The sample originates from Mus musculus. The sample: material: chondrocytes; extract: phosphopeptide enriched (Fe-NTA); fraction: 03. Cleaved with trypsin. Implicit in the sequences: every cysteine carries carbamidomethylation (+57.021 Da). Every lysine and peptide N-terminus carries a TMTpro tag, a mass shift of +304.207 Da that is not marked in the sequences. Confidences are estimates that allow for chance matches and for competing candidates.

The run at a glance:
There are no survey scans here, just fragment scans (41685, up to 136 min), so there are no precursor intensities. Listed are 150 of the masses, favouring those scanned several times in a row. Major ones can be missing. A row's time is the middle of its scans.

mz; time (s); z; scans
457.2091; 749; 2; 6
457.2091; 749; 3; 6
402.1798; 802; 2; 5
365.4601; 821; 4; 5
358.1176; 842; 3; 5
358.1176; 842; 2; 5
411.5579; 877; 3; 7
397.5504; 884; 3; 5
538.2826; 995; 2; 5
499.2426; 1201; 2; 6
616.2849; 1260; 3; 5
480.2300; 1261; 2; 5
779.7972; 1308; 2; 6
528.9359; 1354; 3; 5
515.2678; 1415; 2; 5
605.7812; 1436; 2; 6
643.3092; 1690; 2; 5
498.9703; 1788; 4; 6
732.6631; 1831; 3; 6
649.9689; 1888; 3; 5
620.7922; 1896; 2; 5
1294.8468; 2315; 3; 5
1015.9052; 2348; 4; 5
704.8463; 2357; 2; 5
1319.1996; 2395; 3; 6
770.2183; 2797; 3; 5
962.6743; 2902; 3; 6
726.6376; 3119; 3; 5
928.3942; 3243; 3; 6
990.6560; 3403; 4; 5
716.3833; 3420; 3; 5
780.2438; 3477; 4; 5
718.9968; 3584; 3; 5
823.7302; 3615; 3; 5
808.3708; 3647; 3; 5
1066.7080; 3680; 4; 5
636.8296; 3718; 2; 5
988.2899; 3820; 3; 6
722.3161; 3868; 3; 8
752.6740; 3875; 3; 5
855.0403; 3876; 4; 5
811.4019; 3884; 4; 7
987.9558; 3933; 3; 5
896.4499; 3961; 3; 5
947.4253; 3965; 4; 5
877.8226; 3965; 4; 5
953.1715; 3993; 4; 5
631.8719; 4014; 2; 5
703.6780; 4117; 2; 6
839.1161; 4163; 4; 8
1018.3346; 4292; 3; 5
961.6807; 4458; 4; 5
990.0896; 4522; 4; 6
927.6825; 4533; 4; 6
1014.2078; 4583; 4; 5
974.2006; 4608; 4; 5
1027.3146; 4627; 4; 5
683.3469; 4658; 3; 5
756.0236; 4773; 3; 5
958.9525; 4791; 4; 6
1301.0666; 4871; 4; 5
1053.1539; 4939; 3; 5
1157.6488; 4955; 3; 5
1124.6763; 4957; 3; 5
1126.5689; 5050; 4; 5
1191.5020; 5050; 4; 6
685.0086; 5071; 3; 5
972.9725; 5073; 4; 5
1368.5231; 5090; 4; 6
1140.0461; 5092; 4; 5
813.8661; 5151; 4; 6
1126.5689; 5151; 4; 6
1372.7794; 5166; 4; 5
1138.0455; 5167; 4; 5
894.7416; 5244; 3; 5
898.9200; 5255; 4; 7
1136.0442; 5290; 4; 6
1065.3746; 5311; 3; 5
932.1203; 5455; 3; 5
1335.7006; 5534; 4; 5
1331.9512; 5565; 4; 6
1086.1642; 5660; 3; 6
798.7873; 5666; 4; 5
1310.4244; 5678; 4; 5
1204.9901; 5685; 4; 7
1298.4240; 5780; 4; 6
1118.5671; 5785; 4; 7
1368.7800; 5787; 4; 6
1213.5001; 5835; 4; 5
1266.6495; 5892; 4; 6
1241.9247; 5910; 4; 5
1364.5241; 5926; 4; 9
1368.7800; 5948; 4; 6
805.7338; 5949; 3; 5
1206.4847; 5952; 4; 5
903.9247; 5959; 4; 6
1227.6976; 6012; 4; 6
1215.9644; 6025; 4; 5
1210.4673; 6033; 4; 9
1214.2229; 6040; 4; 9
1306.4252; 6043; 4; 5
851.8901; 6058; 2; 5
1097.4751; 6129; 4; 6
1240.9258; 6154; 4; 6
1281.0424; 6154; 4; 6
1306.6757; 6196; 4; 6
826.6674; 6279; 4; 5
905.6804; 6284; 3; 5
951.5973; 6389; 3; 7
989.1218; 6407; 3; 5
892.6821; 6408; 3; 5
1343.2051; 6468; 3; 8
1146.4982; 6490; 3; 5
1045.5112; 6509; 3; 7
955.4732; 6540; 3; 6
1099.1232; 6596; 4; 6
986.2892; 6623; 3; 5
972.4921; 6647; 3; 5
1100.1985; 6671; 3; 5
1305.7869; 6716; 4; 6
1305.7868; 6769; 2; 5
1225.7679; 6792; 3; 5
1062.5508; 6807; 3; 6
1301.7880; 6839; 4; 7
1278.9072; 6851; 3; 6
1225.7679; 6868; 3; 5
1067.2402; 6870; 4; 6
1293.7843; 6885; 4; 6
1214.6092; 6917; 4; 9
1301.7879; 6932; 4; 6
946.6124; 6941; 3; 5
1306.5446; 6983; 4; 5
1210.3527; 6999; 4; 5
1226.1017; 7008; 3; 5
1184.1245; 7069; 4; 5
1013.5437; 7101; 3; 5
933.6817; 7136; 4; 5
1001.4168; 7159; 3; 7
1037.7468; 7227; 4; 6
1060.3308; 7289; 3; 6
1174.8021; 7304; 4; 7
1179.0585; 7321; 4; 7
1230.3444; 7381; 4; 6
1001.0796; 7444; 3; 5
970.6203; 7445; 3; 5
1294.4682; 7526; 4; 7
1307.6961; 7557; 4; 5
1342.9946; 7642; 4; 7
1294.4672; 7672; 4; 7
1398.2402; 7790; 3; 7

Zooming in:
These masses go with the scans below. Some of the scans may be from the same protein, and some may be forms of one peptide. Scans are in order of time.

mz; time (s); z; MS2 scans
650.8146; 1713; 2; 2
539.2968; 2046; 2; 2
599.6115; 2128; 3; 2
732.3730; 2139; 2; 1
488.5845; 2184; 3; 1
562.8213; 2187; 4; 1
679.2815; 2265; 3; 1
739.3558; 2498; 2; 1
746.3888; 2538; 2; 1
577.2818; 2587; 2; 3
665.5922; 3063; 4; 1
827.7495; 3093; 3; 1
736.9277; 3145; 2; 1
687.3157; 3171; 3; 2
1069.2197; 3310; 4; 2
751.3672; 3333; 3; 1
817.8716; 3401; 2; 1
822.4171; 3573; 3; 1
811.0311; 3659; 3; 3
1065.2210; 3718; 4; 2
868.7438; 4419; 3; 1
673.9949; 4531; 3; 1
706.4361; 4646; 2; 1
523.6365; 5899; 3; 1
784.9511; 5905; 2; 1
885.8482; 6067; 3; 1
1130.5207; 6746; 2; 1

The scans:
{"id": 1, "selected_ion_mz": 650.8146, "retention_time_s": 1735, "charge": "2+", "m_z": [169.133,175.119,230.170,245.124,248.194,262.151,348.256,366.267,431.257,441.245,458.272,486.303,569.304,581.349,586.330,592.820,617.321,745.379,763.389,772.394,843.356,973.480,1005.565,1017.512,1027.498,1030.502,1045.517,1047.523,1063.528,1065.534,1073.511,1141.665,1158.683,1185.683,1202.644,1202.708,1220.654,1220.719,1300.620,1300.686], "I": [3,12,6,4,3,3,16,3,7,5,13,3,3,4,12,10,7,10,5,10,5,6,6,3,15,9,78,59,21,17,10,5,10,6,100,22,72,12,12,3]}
Proposed sequence: GS[Phospho]GEQPVSR
P(correct): 90%
From: Sushi domain containing 5 (Susd5, G3UW60)
Labelled peaks:
* 458.272 = y4
* 1300.620 = p
* 586.330 = y5
* 175.119 = y1
* 745.379 = b5-H3PO4
* 772.394 = y7
* 617.321 = b4-H3PO4
* 431.257 = b2-H3PO4
* 441.245 = y4-NH3
* 843.356 = b5
* 245.124 = y2-NH3
* 262.151 = y2
* 569.304 = y5-NH3

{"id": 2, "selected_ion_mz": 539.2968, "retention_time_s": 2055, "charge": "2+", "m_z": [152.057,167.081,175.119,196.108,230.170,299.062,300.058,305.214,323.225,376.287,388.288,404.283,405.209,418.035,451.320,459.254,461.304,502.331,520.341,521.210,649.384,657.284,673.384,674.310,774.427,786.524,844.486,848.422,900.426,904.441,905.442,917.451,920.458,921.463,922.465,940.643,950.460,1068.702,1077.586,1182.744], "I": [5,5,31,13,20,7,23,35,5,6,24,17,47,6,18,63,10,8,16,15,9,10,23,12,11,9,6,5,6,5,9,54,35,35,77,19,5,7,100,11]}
Proposed sequence: VGPDTER
P(correct): 98%
From: Ubiquitin-like modifier-activating enzyme 1 (Uba1, Q02053)
Labelled peaks:
* 1077.586 = p
* 405.209 = y3
* 305.214 = cleaved tag
* 175.119 = y1
* 673.384 = b4
* 404.283 = b1
* 674.310 = y6
* 774.427 = b5
* 461.304 = b2
* 657.284 = y6-NH3
* 376.287 = a1

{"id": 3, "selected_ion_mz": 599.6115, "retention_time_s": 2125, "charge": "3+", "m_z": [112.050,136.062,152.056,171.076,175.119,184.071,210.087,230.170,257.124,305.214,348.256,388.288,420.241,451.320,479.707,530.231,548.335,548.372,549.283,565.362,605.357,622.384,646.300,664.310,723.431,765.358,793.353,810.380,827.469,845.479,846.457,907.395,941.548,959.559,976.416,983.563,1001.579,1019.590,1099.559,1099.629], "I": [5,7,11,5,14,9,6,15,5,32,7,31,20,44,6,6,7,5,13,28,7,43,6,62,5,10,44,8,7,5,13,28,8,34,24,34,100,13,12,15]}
Proposed sequence: DEDENS[Phospho]TGNK
P(correct): 98%
From: SWI/SNF complex subunit SMARCC2 (Smarcc2, Q6PDG5)
Labelled peaks:
* 664.310 = b3
* 793.353 = b4
* 451.320 = y1
* 622.384 = y3
* 305.214 = cleaved tag
* 565.362 = y2
* 907.395 = b5
* 976.416 = b6-H3PO4
* 420.241 = b1
* 549.283 = b2
* 765.358 = a4
* 548.335 = y2-NH3
* 605.357 = y3-NH3
* 646.300 = b3-H2O
* 723.431 = y4

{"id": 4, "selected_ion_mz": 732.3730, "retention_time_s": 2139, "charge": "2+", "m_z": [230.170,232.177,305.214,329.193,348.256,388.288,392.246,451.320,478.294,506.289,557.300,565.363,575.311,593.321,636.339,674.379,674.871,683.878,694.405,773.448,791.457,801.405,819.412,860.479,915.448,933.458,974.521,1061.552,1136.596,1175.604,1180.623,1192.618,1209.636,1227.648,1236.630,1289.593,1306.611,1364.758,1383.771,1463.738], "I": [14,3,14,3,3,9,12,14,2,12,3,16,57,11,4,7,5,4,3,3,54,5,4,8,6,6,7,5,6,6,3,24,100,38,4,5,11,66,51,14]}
Proposed sequence: SNS[Phospho]PENK
P(correct): 99%
From: WW domain-containing adapter protein with coiled-coil (Wac, Q924H7)
Labelled peaks:
* 575.311 = b3-H3PO4
* 791.457 = y4
* 565.363 = y2
* 451.320 = y1
* 1463.738 = p
* 305.214 = cleaved tag
* 392.246 = b1
* 506.289 = b2
* 860.479 = y5-H3PO4
* 974.521 = y6-H3PO4
* 915.448 = b6-H3PO4
* 801.405 = b5-H3PO4
* 773.448 = y4-H2O
* 694.405 = y3
* 478.294 = a2

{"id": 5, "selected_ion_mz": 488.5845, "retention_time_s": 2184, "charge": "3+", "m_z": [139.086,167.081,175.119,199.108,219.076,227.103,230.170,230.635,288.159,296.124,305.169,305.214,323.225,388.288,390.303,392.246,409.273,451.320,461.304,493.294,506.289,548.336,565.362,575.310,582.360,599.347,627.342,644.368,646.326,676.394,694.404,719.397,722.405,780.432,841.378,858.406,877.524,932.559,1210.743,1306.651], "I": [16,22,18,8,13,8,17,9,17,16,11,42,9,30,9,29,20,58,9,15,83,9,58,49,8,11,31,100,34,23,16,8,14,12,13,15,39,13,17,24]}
The same neutral mass as scan 4, at another charge. The peaks in common include that scan's b1, b2, y1, y2 and y3.
Proposed sequence: SNS[Phospho]PENK
P(correct): 99%
From: WW domain-containing adapter protein with coiled-coil (Wac, Q924H7)
Labelled peaks:
* 506.289 = b2
* 565.362 = y2
* 451.320 = y1
* 575.310 = b3-H3PO4
* 305.214 = cleaved tag
* 392.246 = b1
* 676.394 = y3-H2O
* 694.404 = y3
* 548.336 = y2-NH3

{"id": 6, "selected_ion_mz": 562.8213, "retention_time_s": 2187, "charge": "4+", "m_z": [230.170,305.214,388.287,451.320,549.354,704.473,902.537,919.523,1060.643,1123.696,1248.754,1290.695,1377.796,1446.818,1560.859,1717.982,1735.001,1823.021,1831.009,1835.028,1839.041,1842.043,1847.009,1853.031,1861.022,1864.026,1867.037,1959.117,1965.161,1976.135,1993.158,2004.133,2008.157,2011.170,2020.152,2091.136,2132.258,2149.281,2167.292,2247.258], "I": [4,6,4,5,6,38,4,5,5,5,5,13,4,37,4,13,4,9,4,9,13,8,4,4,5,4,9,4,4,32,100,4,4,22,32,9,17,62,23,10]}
Proposed sequence: RKPEEES[Phospho]PRK
P(correct): 90%
From: Nuclear autoantigenic sperm protein (Nasp, Q99MD9)
Labelled peaks:
* 704.473 = y3
* 1446.818 = b7-H3PO4
* 305.214 = cleaved tag
* 1248.754 = b5
* 451.320 = y1
* 902.537 = y5-H3PO4
* 1377.796 = b6

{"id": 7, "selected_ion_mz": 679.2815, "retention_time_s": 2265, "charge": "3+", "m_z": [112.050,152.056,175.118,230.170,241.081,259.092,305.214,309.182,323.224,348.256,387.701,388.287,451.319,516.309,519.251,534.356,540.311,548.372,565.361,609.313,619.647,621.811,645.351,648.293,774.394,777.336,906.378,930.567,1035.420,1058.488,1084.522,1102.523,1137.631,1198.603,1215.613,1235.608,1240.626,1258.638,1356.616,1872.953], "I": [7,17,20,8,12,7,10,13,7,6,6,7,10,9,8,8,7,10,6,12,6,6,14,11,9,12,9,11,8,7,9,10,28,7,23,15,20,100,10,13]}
Proposed sequence: AGT[Phospho]EEEEEEEEQSR
P(correct): 99%
From: Proteasome assembly chaperone 1 (Psmg1, Q9JK23)
Labelled peaks:
* 175.118 = y1
* 645.351 = b4-H3PO4
* 777.336 = y6
* 648.293 = y5
* 305.214 = cleaved tag
* 906.378 = y7
* 516.309 = b3-H3PO4
* 774.394 = b5-H3PO4
* 519.251 = y4
* 1035.420 = y8
* 348.256 = a1

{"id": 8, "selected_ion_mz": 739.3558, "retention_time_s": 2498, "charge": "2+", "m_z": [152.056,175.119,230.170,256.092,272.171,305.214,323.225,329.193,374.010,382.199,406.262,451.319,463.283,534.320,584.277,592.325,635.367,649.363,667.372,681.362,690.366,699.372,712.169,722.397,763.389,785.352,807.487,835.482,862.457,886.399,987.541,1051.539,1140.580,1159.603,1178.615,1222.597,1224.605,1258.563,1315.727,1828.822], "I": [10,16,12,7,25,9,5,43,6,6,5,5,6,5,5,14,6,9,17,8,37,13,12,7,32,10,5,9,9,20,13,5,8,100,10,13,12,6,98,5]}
Proposed sequence: TQTSLM[Oxidation]S[Phospho]PGR
P(correct): 99%
From: Protein NPAT (Npat, Q8BMA5)
Labelled peaks:
* 329.193 = y3
* 690.366 = p-H3PO4^2
* 175.119 = y1
* 305.214 = cleaved tag
* 835.482 = b5
* 722.397 = b4
* 635.367 = b3
* 534.320 = b2
* 406.262 = b1
* 807.487 = a5
* 1051.539 = b7-H3PO4

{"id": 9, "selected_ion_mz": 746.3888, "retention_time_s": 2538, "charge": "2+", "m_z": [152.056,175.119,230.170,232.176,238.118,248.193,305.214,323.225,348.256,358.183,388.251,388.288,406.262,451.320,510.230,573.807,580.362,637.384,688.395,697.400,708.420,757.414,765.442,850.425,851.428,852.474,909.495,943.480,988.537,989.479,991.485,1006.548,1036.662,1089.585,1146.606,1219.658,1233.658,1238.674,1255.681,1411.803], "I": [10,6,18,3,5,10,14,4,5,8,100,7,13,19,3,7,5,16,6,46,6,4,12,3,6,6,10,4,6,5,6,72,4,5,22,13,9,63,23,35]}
Proposed sequence: T[Phospho]PGSGAGEK
P(correct): 99%
From: Protein NPAT (Npat, Q8BMA5)
Labelled peaks:
* 1006.548 = y8
* 697.400 = p-H3PO4^2
* 451.320 = y1
* 637.384 = y3
* 305.214 = cleaved tag
* 765.442 = y5
* 909.495 = y7
* 708.420 = y4
* 852.474 = y6
* 988.537 = y8-H2O
* 580.362 = y2
* 943.480 = b8-H3PO4
* 757.414 = b6-H3PO4

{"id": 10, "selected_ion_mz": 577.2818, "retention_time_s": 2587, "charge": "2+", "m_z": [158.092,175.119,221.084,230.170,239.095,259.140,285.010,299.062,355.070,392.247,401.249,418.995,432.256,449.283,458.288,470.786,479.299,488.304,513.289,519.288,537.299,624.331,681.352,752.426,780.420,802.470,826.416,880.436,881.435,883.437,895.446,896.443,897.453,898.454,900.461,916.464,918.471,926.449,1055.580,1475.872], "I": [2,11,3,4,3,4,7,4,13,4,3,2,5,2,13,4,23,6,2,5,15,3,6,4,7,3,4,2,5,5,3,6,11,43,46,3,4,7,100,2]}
Proposed sequence: S[Phospho]YSGVTR
P(correct): 65%
Next best: SYS[Phospho]GVTR (prob. 20%)
From: Septin-9 (Septin9, Q80UG5)
Labelled peaks for the leading candidate:
* 537.299 = b2-H3PO4
* 175.119 = y1
* 780.420 = b5-H3PO4
* 681.352 = b4-H3PO4
* 519.288 = y5
* 432.256 = y4
* 259.140 = y2-NH3
* 624.331 = b3-H3PO4
* 158.092 = y1-NH3

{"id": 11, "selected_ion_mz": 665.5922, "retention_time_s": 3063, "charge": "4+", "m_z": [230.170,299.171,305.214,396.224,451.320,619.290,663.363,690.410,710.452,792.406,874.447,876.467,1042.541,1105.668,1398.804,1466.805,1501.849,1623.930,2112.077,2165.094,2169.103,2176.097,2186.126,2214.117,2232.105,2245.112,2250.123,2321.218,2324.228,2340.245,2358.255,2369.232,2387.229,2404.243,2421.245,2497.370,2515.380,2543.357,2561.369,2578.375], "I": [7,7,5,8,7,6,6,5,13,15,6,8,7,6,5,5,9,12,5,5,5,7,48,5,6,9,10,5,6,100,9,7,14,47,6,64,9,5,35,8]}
Proposed sequence: ELM[Oxidation]EDS[Phospho]RAEGEKEK
P(correct): 60%
From: Sushi domain containing 5 (Susd5, G3UW60), if the peptide is right
Labelled peaks:
* 1623.930 = y9-H3PO4
* 451.320 = y1
* 874.447 = b5-CH4SO
* 305.214 = cleaved tag
* 1398.804 = y7

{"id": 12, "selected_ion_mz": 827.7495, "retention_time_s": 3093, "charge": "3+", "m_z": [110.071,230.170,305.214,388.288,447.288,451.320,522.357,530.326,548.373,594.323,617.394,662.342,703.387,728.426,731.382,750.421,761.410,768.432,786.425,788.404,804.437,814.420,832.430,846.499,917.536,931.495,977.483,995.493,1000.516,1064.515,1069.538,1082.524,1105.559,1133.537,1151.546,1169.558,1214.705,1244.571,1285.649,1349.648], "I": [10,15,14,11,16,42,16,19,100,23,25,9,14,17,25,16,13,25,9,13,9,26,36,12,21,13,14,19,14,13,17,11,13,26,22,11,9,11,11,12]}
Proposed sequence: AAM[Oxidation]HTYSSPTVATQS[Phospho]PK
P(correct): 98%
From: Probable ATP-dependent RNA helicase DDX20 (Ddx20, Q9JJY4)
Labelled peaks:
* 548.373 = y2
* 451.320 = y1
* 832.430 = b5
* 814.420 = b5-H2O
* 768.432 = b5-CH4SO
* 731.382 = b4
* 617.394 = y3-H3PO4
* 594.323 = b3
* 1151.546 = b8-H2O
* 917.536 = y6-H3PO4
* 530.326 = b3-CH4SO
* 995.493 = b6
* 447.288 = b2
* 703.387 = a4
* 305.214 = cleaved tag
* 977.483 = b6-H2O
* 931.495 = b6-CH4SO
* 1105.559 = b8-CH4SO
* 1064.515 = b7-H2O
* 1349.648 = b10-H2O
* 846.499 = y5-H3PO4
* 1169.558 = b8
* 1082.524 = b7
* 110.071 = immonium H
* 804.437 = a5
* 1214.705 = y9-H3PO4

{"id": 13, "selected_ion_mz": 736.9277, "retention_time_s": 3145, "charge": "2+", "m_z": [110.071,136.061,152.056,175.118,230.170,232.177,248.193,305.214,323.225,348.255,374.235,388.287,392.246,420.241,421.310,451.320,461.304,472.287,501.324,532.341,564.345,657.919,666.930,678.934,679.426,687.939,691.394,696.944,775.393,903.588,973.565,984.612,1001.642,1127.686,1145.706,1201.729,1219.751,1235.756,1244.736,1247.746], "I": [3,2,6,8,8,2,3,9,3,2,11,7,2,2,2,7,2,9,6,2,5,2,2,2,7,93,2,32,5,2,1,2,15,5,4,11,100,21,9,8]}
Proposed sequence: S[Phospho]PKPSLR
P(correct): 95%
From: Septin-9 (Septin9, Q80UG5)
Labelled peaks:
* 687.939 = p-H3PO4^2
* 1001.642 = y6
* 472.287 = y4
* 305.214 = cleaved tag
* 175.118 = y1
* 501.324 = y6^2
* 903.588 = b3-H3PO4
* 984.612 = y6-NH3
* 973.565 = a3

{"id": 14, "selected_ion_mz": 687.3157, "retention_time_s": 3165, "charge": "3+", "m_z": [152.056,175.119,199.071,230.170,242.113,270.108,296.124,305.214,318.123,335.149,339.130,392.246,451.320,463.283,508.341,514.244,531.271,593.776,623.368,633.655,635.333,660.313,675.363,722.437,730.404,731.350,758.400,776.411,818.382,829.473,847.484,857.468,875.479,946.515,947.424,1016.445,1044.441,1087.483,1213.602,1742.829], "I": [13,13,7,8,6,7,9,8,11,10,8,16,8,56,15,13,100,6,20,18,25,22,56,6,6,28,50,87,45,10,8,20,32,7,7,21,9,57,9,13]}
Proposed sequence: SAPDTVAS[Phospho]ESAEPVCR
P(correct): 99%
From: Ubiquitin carboxyl-terminal hydrolase 16 (Usp16, Q99LG0)
Labelled peaks:
* 531.271 = y4
* 776.411 = b5
* 1087.483 = y10-H3PO4
* 463.283 = b2
* 675.363 = b4
* 758.400 = b5-H2O
* 818.382 = y7
* 875.479 = b6
* 731.350 = y6
* 660.313 = y5
* 1016.445 = y9-H3PO4
* 857.468 = b6-H2O
* 392.246 = b1
* 514.244 = y4-NH3
* 175.119 = y1
* 318.123 = y2-NH3
* 335.149 = y2
* 847.484 = a6
* 305.214 = cleaved tag
* 946.515 = b7
* 947.424 = y8
* 593.776 = y11-H3PO4^2

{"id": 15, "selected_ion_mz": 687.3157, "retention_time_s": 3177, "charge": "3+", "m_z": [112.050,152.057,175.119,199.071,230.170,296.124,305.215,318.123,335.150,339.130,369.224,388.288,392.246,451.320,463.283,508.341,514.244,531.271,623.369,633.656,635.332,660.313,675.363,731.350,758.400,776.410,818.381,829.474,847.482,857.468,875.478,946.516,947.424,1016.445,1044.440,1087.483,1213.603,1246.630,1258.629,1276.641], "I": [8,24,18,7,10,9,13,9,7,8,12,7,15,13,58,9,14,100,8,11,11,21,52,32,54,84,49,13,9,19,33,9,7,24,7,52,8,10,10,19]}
The same precursor as scan 14 and at about the same time. Shared peaks include scan 14's b7, y1, y2, y4, y5, y6, y7 and y8.
Proposed sequence: SAPDTVAS[Phospho]ESAEPVCR
P(correct): 99%
From: Ubiquitin carboxyl-terminal hydrolase 16 (Usp16, Q99LG0)
Labelled peaks:
* 531.271 = y4
* 776.410 = b5
* 463.283 = b2
* 758.400 = b5-H2O
* 1087.483 = y10-H3PO4
* 675.363 = b4
* 818.381 = y7
* 875.478 = b6
* 731.350 = y6
* 1016.445 = y9-H3PO4
* 660.313 = y5
* 857.468 = b6-H2O
* 175.119 = y1
* 392.246 = b1
* 514.244 = y4-NH3
* 305.215 = cleaved tag
* 946.516 = b7
* 847.482 = a6
* 318.123 = y2-NH3
* 335.150 = y2
* 947.424 = y8

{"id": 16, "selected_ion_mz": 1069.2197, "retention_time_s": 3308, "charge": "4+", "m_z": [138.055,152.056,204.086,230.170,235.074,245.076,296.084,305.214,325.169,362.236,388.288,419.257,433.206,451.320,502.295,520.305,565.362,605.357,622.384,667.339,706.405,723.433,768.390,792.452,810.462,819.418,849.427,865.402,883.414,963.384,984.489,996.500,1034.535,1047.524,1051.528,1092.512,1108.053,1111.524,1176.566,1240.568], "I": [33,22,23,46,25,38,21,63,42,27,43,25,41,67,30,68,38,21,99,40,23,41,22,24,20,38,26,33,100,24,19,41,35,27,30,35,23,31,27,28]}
Proposed sequence: GGTM[Oxidation]TDLDEQDDESM[Oxidation]ETT[Phospho]GKDEDENSTGNK
P(correct): 40%
Next best: GGTM[Oxidation]TDLDEQDDESM[Oxidation]ET[Phospho]TGKDEDENSTGNK (prob. 35%); GGTM[Oxidation]TDLDEQDDESM[Oxidation]ETTGKDEDENS[Phospho]TGNK (prob. 10%); GGTM[Oxidation]TDLDEQDDES[Phospho]M[Oxidation]ETTGKDEDENSTGNK (prob. 10%)
From: SWI/SNF complex subunit SMARCC2 (Smarcc2, Q6PDG5)
Labelled peaks for the leading candidate:
* 883.414 = b6
* 622.384 = y3
* 520.305 = b3
* 451.320 = y1
* 305.214 = cleaved tag
* 996.500 = b7
* 723.433 = y4
* 667.339 = b4
* 819.418 = b6-CH4SO
* 565.362 = y2
* 245.076 = int(DE)
* 1092.512 = y14^2
* 865.402 = b6-H2O
* 1111.524 = b8
* 502.295 = b3-H2O
* 1240.568 = b9
* 362.236 = b1
* 1176.566 = b9-CH4SO
* 1047.524 = b8-CH4SO
* 235.074 = int(SM[Oxidation])
* 419.257 = b2
* 792.452 = y5-H2O
* 706.405 = y4-NH3
* 1108.053 = y15-H3PO4^2
* 768.390 = b5
* 605.357 = y3-NH3
* 810.462 = y5

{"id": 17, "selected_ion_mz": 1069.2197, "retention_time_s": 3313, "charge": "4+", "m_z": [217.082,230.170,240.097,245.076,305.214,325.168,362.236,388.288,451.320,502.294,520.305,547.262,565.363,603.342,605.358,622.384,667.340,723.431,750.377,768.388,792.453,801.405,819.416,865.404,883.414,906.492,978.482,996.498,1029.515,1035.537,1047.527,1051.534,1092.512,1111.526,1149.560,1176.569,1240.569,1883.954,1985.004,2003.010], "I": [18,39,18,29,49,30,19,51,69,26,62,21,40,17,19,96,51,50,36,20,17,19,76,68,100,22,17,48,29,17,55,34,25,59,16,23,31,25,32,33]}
Compared with scan 3, this peptide measures about 2477.04 Da heavier. Shared peaks include scan 3's y1, y2, y3 and y4.
Proposed sequence: GGTM[Oxidation]TDLDEQDDESM[Oxidation]ETTGKDEDENS[Phospho]TGNK
P(correct): 98%
From: SWI/SNF complex subunit SMARCC2 (Smarcc2, Q6PDG5)
Labelled peaks:
* 883.414 = b6
* 622.384 = y3
* 819.416 = b6-CH4SO
* 451.320 = y1
* 865.404 = b6-H2O
* 520.305 = b3
* 1111.526 = b8
* 1047.527 = b8-CH4SO
* 667.340 = b4
* 723.431 = y4
* 305.214 = cleaved tag
* 996.498 = b7
* 565.363 = y2
* 750.377 = b5-H2O
* 1985.004 = y13-H3PO4
* 1240.569 = b9
* 245.076 = int(DE)
* 502.294 = b3-H2O
* 1092.512 = y14^2
* 1883.954 = y12-H3PO4
* 1176.569 = b9-CH4SO
* 906.492 = y6-H3PO4
* 768.388 = b5
* 362.236 = b1
* 605.358 = y3-NH3
* 217.082 = int(TD)
* 1035.537 = y7-H3PO4
* 978.482 = b7-H2O
* 792.453 = y5-H3PO4
* 603.342 = b4-CH4SO

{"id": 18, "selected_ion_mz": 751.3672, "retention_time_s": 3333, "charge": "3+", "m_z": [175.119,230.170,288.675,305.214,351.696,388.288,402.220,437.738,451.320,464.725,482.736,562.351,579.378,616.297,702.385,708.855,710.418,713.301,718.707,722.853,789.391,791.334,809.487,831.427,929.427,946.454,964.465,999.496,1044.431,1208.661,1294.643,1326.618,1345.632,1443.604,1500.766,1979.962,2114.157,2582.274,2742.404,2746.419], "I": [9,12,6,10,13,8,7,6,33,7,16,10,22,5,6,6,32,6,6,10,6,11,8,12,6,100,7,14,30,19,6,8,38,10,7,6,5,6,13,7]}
Proposed sequence: RDGS[Phospho]EDPSTNVMQK
P(correct): 99%
From: Nonsense-mediated mRNA decay factor SMG9 (Smg9, Q9DB90)
Labelled peaks:
* 946.454 = b6-H3PO4
* 1345.632 = b10-H3PO4
* 451.320 = y1
* 710.418 = y3
* 1044.431 = b6
* 579.378 = y2
* 1208.661 = y8
* 351.696 = b4-H3PO4^2
* 831.427 = b5-H3PO4
* 562.351 = y2-NH3
* 722.853 = b11-H3PO4^2
* 305.214 = cleaved tag
* 1443.604 = b10
* 809.487 = y4
* 702.385 = b4-H3PO4
* 718.707 = p-H3PO4^3
* 713.301 = b10-H2O^2
* 288.675 = b2^2
* 616.297 = b9-H3PO4^2

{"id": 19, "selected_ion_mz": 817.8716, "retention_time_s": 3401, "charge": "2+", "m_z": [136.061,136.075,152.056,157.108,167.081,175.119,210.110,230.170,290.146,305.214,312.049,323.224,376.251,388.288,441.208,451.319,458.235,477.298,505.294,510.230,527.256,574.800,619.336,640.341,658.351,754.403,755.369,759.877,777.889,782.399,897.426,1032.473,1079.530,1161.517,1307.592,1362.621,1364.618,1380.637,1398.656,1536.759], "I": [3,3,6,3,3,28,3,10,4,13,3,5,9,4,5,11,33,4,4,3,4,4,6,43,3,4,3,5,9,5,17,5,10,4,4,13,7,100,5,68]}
Proposed sequence: AENYDIS[Phospho]PADR
P(correct): 99%
From: Ubiquitin-like modifier-activating enzyme 1 (Uba1, Q02053)
Labelled peaks:
* 640.341 = y6-H3PO4
* 458.235 = y4
* 175.119 = y1
* 897.426 = b5
* 305.214 = cleaved tag
* 1079.530 = b7-H3PO4
* 376.251 = b1
* 619.336 = b3
* 1032.473 = y9-H3PO4
* 782.399 = b4
* 441.208 = y4-NH3
* 290.146 = y2
* 505.294 = b2
* 477.298 = a2
* 1161.517 = y10-H3PO4
* 754.403 = a4
* 527.256 = y5-H3PO4
* 136.075 = immonium Y
* 755.369 = y7-H3PO4
* 157.108 = y1-H2O

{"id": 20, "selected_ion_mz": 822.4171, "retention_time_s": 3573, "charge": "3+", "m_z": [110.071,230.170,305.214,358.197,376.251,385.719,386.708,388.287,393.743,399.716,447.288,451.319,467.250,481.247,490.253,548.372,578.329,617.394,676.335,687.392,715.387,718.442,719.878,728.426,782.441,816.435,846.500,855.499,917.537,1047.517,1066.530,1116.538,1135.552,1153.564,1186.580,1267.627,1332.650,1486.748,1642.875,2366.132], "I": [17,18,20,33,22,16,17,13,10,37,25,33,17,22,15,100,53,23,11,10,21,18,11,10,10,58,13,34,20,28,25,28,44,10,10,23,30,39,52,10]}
Relative to scan 12, this peptide measures about 16.00 Da lighter. Shared peaks include that scan's b2, y1 and y2. Moved by the same mass: that scan's b3 to 578.329, b4 to 715.387, b5 to 816.435, b7 to 1066.530, b8 to 1153.564.
Proposed sequence: AAMHTYSSPTVATQS[Phospho]PK
P(correct): 98%
From: Probable ATP-dependent RNA helicase DDX20 (Ddx20, Q9JJY4)
Labelled peaks:
* 548.372 = y2
* 816.435 = b5
* 578.329 = b3
* 1135.552 = b8-H2O
* 1486.748 = y11
* 399.716 = b5-H2O^2
* 358.197 = b4^2
* 451.319 = y1
* 1066.530 = b7
* 447.288 = b2
* 617.394 = y3-H3PO4
* 481.247 = b6-H2O^2
* 376.251 = b1
* 715.387 = b4
* 917.537 = y6-H3PO4
* 305.214 = cleaved tag
* 110.071 = immonium H
* 490.253 = b6^2
* 846.500 = y5-H3PO4
* 676.335 = b10^2
* 1153.564 = b8
* 687.392 = a4

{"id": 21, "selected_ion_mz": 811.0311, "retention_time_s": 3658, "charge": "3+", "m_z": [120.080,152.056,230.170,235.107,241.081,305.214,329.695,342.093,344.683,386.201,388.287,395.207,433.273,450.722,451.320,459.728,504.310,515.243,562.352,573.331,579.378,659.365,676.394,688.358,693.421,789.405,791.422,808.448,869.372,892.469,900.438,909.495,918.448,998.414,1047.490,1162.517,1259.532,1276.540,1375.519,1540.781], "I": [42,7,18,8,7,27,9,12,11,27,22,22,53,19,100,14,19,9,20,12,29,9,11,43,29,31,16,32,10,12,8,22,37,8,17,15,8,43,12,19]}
Proposed sequence: QAS[Phospho]DTEEDDFTDNQK
P(correct): 99%
From: Ubinuclein-2 (Ubn2, Q80WC1)
Labelled peaks:
* 451.320 = y1
* 433.273 = b1
* 688.358 = b4-H3PO4
* 120.080 = immonium F
* 918.448 = b6-H3PO4
* 808.448 = y4
* 789.405 = b5-H3PO4
* 579.378 = y2
* 693.421 = y3
* 305.214 = cleaved tag
* 909.495 = y5
* 562.352 = y2-NH3
* 504.310 = b2
* 1047.490 = b7-H3PO4
* 791.422 = y4-NH3
* 1162.517 = b8-H3PO4
* 892.469 = y5-NH3
* 1375.519 = b9
* 573.331 = b3-H3PO4
* 676.394 = y3-NH3
* 869.372 = b5-H2O
* 998.414 = b6-H2O

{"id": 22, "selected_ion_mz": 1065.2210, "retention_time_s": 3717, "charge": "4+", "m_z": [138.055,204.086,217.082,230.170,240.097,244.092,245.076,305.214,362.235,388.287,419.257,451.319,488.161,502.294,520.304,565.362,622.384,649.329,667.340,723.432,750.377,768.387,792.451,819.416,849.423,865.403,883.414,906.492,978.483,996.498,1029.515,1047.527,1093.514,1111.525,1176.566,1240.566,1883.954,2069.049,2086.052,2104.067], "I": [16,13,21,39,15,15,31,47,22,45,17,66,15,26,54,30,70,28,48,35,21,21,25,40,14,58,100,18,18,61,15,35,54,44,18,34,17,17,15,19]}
Compared with scan 17, this peptide measures about 15.99 Da lighter. Shared peaks include that scan's b6, b7, b8, b9, y1, y2, y3 and y4.
Proposed sequence: GGTM[Oxidation]TDLDEQDDESMETTGKDEDENS[Phospho]TGNK
P(correct): 95%
From: SWI/SNF complex subunit SMARCC2 (Smarcc2, Q6PDG5)
Labelled peaks:
* 883.414 = b6
* 622.384 = y3
* 451.319 = y1
* 996.498 = b7
* 865.403 = b6-H2O
* 1093.514 = b8-H2O
* 520.304 = b3
* 667.340 = b4
* 305.214 = cleaved tag
* 1111.525 = b8
* 819.416 = b6-CH4SO
* 723.432 = y4
* 1047.527 = b8-CH4SO
* 1240.566 = b9
* 245.076 = int(DE)
* 565.362 = y2
* 649.329 = b4-H2O
* 502.294 = b3-H2O
* 792.451 = y5-H3PO4
* 362.235 = b1
* 768.387 = b5
* 217.082 = int(TD)
* 750.377 = b5-H2O
* 978.483 = b7-H2O
* 1176.566 = b9-CH4SO
* 906.492 = y6-H3PO4
* 419.257 = b2
* 1883.954 = y12-H3PO4
* 2086.052 = y14-H3PO4
* 488.161 = int(DEQD)
* 244.092 = int(QD)

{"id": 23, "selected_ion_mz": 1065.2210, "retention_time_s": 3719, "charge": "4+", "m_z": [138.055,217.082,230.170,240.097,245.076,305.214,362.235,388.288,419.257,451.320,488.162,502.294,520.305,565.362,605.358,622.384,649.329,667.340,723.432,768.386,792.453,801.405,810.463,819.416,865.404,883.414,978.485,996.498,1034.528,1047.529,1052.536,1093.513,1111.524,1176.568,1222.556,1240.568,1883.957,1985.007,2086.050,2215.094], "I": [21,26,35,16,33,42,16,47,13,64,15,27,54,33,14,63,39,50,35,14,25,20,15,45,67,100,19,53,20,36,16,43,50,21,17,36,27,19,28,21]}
The same precursor as scan 22 and at about the same time. A modification may sit on another residue here, which would move the fragments between the two sites. Shared peaks include that scan's b6, b7, b8, b9, y1, y2, y3 and y4.
Proposed sequence: GGTM[Oxidation]TDLDEQDDES[Phospho]METTGKDEDENSTGNK
P(correct): 55%
Next best: GGTM[Oxidation]TDLDEQDDESMETT[Phospho]GKDEDENSTGNK (prob. 15%); GGTM[Oxidation]TDLDEQDDESMETTGKDEDENS[Phospho]TGNK (prob. 15%); GGTM[Oxidation]TDLDEQDDESMET[Phospho]TGKDEDENSTGNK (prob. 5%)
From: SWI/SNF complex subunit SMARCC2 (Smarcc2, Q6PDG5)
Labelled peaks for the leading candidate:
* 883.414 = b6
* 865.404 = b6-H2O
* 451.320 = y1
* 622.384 = y3
* 520.305 = b3
* 996.498 = b7
* 667.340 = b4
* 1111.524 = b8
* 819.416 = b6-CH4SO
* 1093.513 = b8-H2O
* 305.214 = cleaved tag
* 649.329 = b4-H2O
* 1240.568 = b9
* 1047.529 = b8-CH4SO
* 723.432 = y4
* 245.076 = int(DE)
* 565.362 = y2
* 2086.050 = y14-H2O
* 1883.957 = y12-H2O
* 502.294 = b3-H2O
* 217.082 = int(TD)
* 792.453 = y5-H2O
* 2215.094 = y15-H2O
* 1176.568 = b9-CH4SO
* 1985.007 = y13-H2O
* 978.485 = b7-H2O
* 1222.556 = b9-H2O
* 362.235 = b1
* 1052.536 = y14^2
* 810.463 = y5
* 488.162 = int(DEQD)
* 768.386 = b5
* 605.358 = y3-NH3
* 419.257 = b2

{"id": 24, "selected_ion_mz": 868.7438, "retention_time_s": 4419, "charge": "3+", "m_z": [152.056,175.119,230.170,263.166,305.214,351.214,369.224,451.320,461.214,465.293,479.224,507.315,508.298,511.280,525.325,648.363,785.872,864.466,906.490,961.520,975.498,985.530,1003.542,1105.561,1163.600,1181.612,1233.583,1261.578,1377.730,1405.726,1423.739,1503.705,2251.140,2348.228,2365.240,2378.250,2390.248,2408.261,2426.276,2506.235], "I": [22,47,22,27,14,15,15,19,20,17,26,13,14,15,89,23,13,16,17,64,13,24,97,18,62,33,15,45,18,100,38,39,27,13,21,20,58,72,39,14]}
Proposed sequence: RS[Phospho]FEVEEIEPPNST[Phospho]PPRR
P(correct): 75%
Next best: RS[Phospho]FEVEEIEPPNS[Phospho]TPPRR (prob. 10%)
From: Septin-9 (Septin9, Q80UG5)
Labelled peaks for the leading candidate:
* 1405.726 = b9-H3PO4
* 1003.542 = y9-H3PO4
* 525.325 = y4
* 1163.600 = b7-H3PO4
* 175.119 = y1
* 1261.578 = b7
* 1503.705 = b9
* 263.166 = y4^2
* 906.490 = y8-H3PO4
* 351.214 = int(PPR)
* 1233.583 = a7
* 305.214 = cleaved tag
* 508.298 = y4-NH3
* 507.315 = y4-H2O

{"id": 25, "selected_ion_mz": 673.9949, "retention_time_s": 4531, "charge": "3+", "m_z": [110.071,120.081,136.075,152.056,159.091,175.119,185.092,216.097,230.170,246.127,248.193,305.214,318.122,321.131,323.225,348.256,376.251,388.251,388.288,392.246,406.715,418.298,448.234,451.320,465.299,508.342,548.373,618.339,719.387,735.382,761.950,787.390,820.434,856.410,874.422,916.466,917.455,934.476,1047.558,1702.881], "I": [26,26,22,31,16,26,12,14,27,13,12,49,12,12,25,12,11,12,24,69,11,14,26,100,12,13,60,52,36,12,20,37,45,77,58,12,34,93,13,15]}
Proposed sequence: SPS[Phospho]DNSLNTTGIICR isolated at M+1
P(correct): 85%
From: Trafficking protein particle complex subunit 10 (Trappc10, Q3TLI0)
Labelled peaks:
* 934.476 = y8
* 392.246 = b1
* 874.422 = b6-H3PO4
* 618.339 = y5
* 305.214 = cleaved tag
* 820.434 = y7
* 787.390 = b5-H3PO4
* 719.387 = y6
* 917.455 = y8-NH3
* 175.119 = y1
* 448.234 = y3
* 216.097 = int(NT)
* 1047.558 = y9
* 916.466 = y8-H2O
* 318.122 = y2-NH3

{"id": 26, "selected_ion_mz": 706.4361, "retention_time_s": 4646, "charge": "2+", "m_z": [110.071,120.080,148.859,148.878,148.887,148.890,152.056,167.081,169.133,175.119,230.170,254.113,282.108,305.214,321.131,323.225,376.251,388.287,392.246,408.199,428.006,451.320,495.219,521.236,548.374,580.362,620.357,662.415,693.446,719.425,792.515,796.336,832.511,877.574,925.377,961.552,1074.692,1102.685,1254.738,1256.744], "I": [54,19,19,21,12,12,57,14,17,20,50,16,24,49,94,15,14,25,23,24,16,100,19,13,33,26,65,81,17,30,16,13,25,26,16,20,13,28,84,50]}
Proposed sequence: SIDVIEK
P(correct): 80%
Next best: SIDVLEK (prob. 15%)
From: Nuclear autoantigenic sperm protein (Nasp, Q99MD9)
Labelled peaks for the leading candidate:
* 451.320 = y1
* 620.357 = b3
* 305.214 = cleaved tag
* 719.425 = b4
* 580.362 = y2
* 832.511 = b5
* 392.246 = b1
* 961.552 = b6
* 693.446 = y3
* 792.515 = y4

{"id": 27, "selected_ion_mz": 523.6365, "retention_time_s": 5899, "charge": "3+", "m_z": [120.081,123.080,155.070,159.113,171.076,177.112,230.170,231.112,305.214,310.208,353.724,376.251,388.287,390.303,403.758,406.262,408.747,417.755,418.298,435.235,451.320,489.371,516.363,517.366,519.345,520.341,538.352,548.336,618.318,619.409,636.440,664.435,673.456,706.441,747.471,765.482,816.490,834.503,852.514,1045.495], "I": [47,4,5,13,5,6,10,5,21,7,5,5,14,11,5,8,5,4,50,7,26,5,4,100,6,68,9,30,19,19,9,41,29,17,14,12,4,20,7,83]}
Proposed sequence: LVFTSVS[Phospho]K
P(correct): 99%
From: Sushi domain containing 5 (Susd5, G3UW60)
Labelled peaks:
* 517.366 = b2
* 520.341 = y2-H3PO4
* 418.298 = b1
* 120.081 = immonium F
* 664.435 = b3
* 451.320 = y1
* 305.214 = cleaved tag
* 834.503 = b5-H2O
* 619.409 = y3-H3PO4
* 618.318 = y2
* 706.441 = y4-H3PO4
* 747.471 = b4-H2O
* 765.482 = b4
* 390.303 = a1
* 636.440 = a3
* 852.514 = b5
* 310.208 = y3-H3PO4^2
* 489.371 = a2
* 353.724 = y4-H3PO4^2

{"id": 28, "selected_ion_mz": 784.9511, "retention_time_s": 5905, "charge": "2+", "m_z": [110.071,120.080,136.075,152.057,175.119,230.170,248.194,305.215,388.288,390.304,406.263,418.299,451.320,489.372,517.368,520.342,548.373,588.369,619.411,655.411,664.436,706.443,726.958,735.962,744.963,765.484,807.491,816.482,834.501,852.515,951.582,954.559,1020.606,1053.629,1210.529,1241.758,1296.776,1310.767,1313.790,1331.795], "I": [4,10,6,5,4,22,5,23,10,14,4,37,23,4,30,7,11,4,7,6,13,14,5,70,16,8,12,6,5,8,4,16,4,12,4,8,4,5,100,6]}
Same neutral mass as scan 27, at another charge and at about the same time. Recurring here: that scan's b1, b2, b3, b4, b5 and y1.
Proposed sequence: LVFTSVS[Phospho]K
P(correct): 99%
From: Sushi domain containing 5 (Susd5, G3UW60)
Labelled peaks:
* 735.962 = p-H3PO4^2
* 418.299 = b1
* 517.368 = b2
* 451.320 = y1
* 305.215 = cleaved tag
* 954.559 = y6-H3PO4
* 706.443 = y4-H3PO4
* 390.304 = a1
* 664.436 = b3
* 1053.629 = y7-H3PO4
* 807.491 = y5-H3PO4
* 120.080 = immonium F
* 852.515 = b5
* 765.484 = b4
* 619.411 = y3-H3PO4
* 520.342 = y2-H3PO4
* 834.501 = b5-H2O
* 1020.606 = b7-H3PO4
* 489.372 = a2
* 951.582 = b6

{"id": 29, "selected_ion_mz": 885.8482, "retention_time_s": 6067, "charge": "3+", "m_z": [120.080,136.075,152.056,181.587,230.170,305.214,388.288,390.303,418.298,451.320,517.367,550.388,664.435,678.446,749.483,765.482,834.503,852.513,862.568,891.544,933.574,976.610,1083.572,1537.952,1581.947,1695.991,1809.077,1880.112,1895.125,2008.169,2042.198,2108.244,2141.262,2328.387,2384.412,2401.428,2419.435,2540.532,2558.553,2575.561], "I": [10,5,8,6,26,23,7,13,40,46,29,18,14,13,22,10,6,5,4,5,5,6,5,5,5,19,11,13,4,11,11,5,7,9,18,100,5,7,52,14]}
Against scan 27, this peptide measures about 1086.64 Da heavier. The peaks in common include that scan's b1, b2, b3, b4, b5 and y1.
Proposed sequence: LVFTSVS[Phospho]KENIAQVK
P(correct): 85%
Next best: LVFTS[Phospho]VSKENIAQVK (prob. 10%)
From: Sushi domain containing 5 (Susd5, G3UW60)
Labelled peaks for the leading candidate:
* 451.320 = y1
* 418.298 = b1
* 517.367 = b2
* 305.214 = cleaved tag
* 749.483 = y4
* 1695.991 = b10-H3PO4
* 550.388 = y2
* 664.435 = b3
* 678.446 = y3
* 1880.112 = b12-H3PO4
* 390.303 = a1
* 1809.077 = b11-H3PO4
* 2008.169 = b13-H3PO4
* 765.482 = b4
* 120.080 = immonium F
* 834.503 = b5-H2O
* 976.610 = y6
* 1537.952 = y8
* 1581.947 = b9-H3PO4
* 933.574 = b6-H2O
* 852.513 = b5
* 862.568 = y5

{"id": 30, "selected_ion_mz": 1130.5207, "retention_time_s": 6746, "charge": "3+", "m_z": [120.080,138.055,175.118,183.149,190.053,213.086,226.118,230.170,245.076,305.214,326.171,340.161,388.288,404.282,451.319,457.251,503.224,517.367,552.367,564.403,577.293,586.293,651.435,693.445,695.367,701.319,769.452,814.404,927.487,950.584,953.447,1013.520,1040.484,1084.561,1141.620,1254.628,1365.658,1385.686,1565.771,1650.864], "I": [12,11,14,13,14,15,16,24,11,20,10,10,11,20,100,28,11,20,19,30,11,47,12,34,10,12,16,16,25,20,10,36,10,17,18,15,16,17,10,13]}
Proposed sequence: VLHDEDAS[Phospho]ETLS[Phospho]LEEDTILLDEGPQR isolated at M+1
P(correct): 65%
Next best: VLHDEDAS[Phospho]ET[Phospho]LSLEEDTILLDEGPQR isolated at M+1 (prob. 30%)
From: Interferon alpha/beta receptor 2 (Ifnar2, O35664)
Labelled peaks for the leading candidate:
* 586.293 = y5
* 1013.520 = b6
* 457.251 = y4
* 927.487 = y8
* 517.367 = b2
* 305.214 = cleaved tag
* 404.282 = b1
* 1141.620 = y10
* 1084.561 = b7
* 1385.686 = y12
* 769.452 = b4
* 814.404 = y7
* 175.118 = y1
* 701.319 = y6
* 577.293 = b8-H3PO4^2
* 953.447 = b14-H3PO4^2

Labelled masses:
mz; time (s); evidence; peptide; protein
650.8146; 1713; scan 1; GS[Phospho]GEQPVSR; Susd5
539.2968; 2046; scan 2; VGPDTER; Uba1
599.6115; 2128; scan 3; DEDENS[Phospho]TGNK; Smarcc2
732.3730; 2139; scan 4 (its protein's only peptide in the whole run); SNS[Phospho]PENK; Wac (rests on one peptide)
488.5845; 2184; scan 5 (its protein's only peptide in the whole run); SNS[Phospho]PENK; Wac (rests on one peptide)
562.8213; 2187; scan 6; RKPEEES[Phospho]PRK; Nasp
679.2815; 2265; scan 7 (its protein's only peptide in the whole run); AGT[Phospho]EEEEEEEEQSR; Psmg1 (rests on one peptide)
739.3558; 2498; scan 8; TQTSLM[Oxidation]S[Phospho]PGR; Npat
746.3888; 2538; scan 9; T[Phospho]PGSGAGEK; Npat
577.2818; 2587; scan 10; S[Phospho]YSGVTR (site uncertain); Septin9
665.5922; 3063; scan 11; ELM[Oxidation]EDS[Phospho]RAEGEKEK (uncertain); Susd5, if the peptide is right
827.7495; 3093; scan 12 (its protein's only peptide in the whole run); AAM[Oxidation]HTYSSPTVATQS[Phospho]PK; Ddx20 (rests on one peptide)
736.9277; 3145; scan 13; S[Phospho]PKPSLR; Septin9
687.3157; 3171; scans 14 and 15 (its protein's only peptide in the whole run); SAPDTVAS[Phospho]ESAEPVCR; Usp16 (rests on one peptide)
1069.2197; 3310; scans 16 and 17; GGTM[Oxidation]TDLDEQDDESM[Oxidation]ETTGKDEDENS[Phospho]TGNK; Smarcc2
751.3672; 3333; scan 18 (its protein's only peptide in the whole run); RDGS[Phospho]EDPSTNVMQK; Smg9 (rests on one peptide)
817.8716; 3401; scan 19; AENYDIS[Phospho]PADR; Uba1
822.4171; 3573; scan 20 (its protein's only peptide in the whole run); AAMHTYSSPTVATQS[Phospho]PK; Ddx20 (rests on one peptide)
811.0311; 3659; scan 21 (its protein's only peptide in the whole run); QAS[Phospho]DTEEDDFTDNQK; Ubn2 (rests on one peptide)
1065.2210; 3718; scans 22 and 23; GGTM[Oxidation]TDLDEQDDESMETTGKDEDENS[Phospho]TGNK; Smarcc2
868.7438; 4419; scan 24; RS[Phospho]FEVEEIEPPNST[Phospho]PPRR (site uncertain); Septin9
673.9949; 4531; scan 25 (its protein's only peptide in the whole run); SPS[Phospho]DNSLNTTGIICR isolated at M+1; Trappc10 (rests on one peptide)
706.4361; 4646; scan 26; SIDVIEK (I or L uncertain); Nasp
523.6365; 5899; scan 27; LVFTSVS[Phospho]K; Susd5
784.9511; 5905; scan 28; LVFTSVS[Phospho]K; Susd5
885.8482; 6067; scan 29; LVFTSVS[Phospho]KENIAQVK (site uncertain); Susd5
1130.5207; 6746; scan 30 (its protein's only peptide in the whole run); VLHDEDAS[Phospho]ETLS[Phospho]LEEDTILLDEGPQR isolated at M+1 (site uncertain); Ifnar2 (rests on one peptide)

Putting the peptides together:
- Scans 1, 27, 28 and 29: 3 peptides of Sushi domain containing 5 (Susd5, G3UW60). These scans cover residues 100-108 and 246-260 of its 619 residues. Scan 11 may belong here too.
- Scans 2 and 19: 2 peptides of Ubiquitin-like modifier-activating enzyme 1 (Uba1, Q02053). These scans cover residues 552-558 and 870-880 of its 1058 residues.
- Scans 3, 16, 17, 22 and 23: 2 peptides of SWI/SNF complex subunit SMARCC2 (Smarcc2, Q6PDG5). These scans cover residues 374-403 of its 1213 residues.
- Scans 6 and 26: 2 peptides of Nuclear autoantigenic sperm protein (Nasp, Q99MD9). These scans cover residues 596-602 and 706-715 of its 773 residues.
- Scans 8 and 9: 2 peptides of Protein NPAT (Npat, Q8BMA5). These scans cover residues 203-212 and 1264-1272 of its 1420 residues.
- Scans 10, 13 and 24: 3 peptides of Septin-9 (Septin9, Q80UG5). These scans cover residues 4-10, 29-46 and 85-91 of its 583 residues.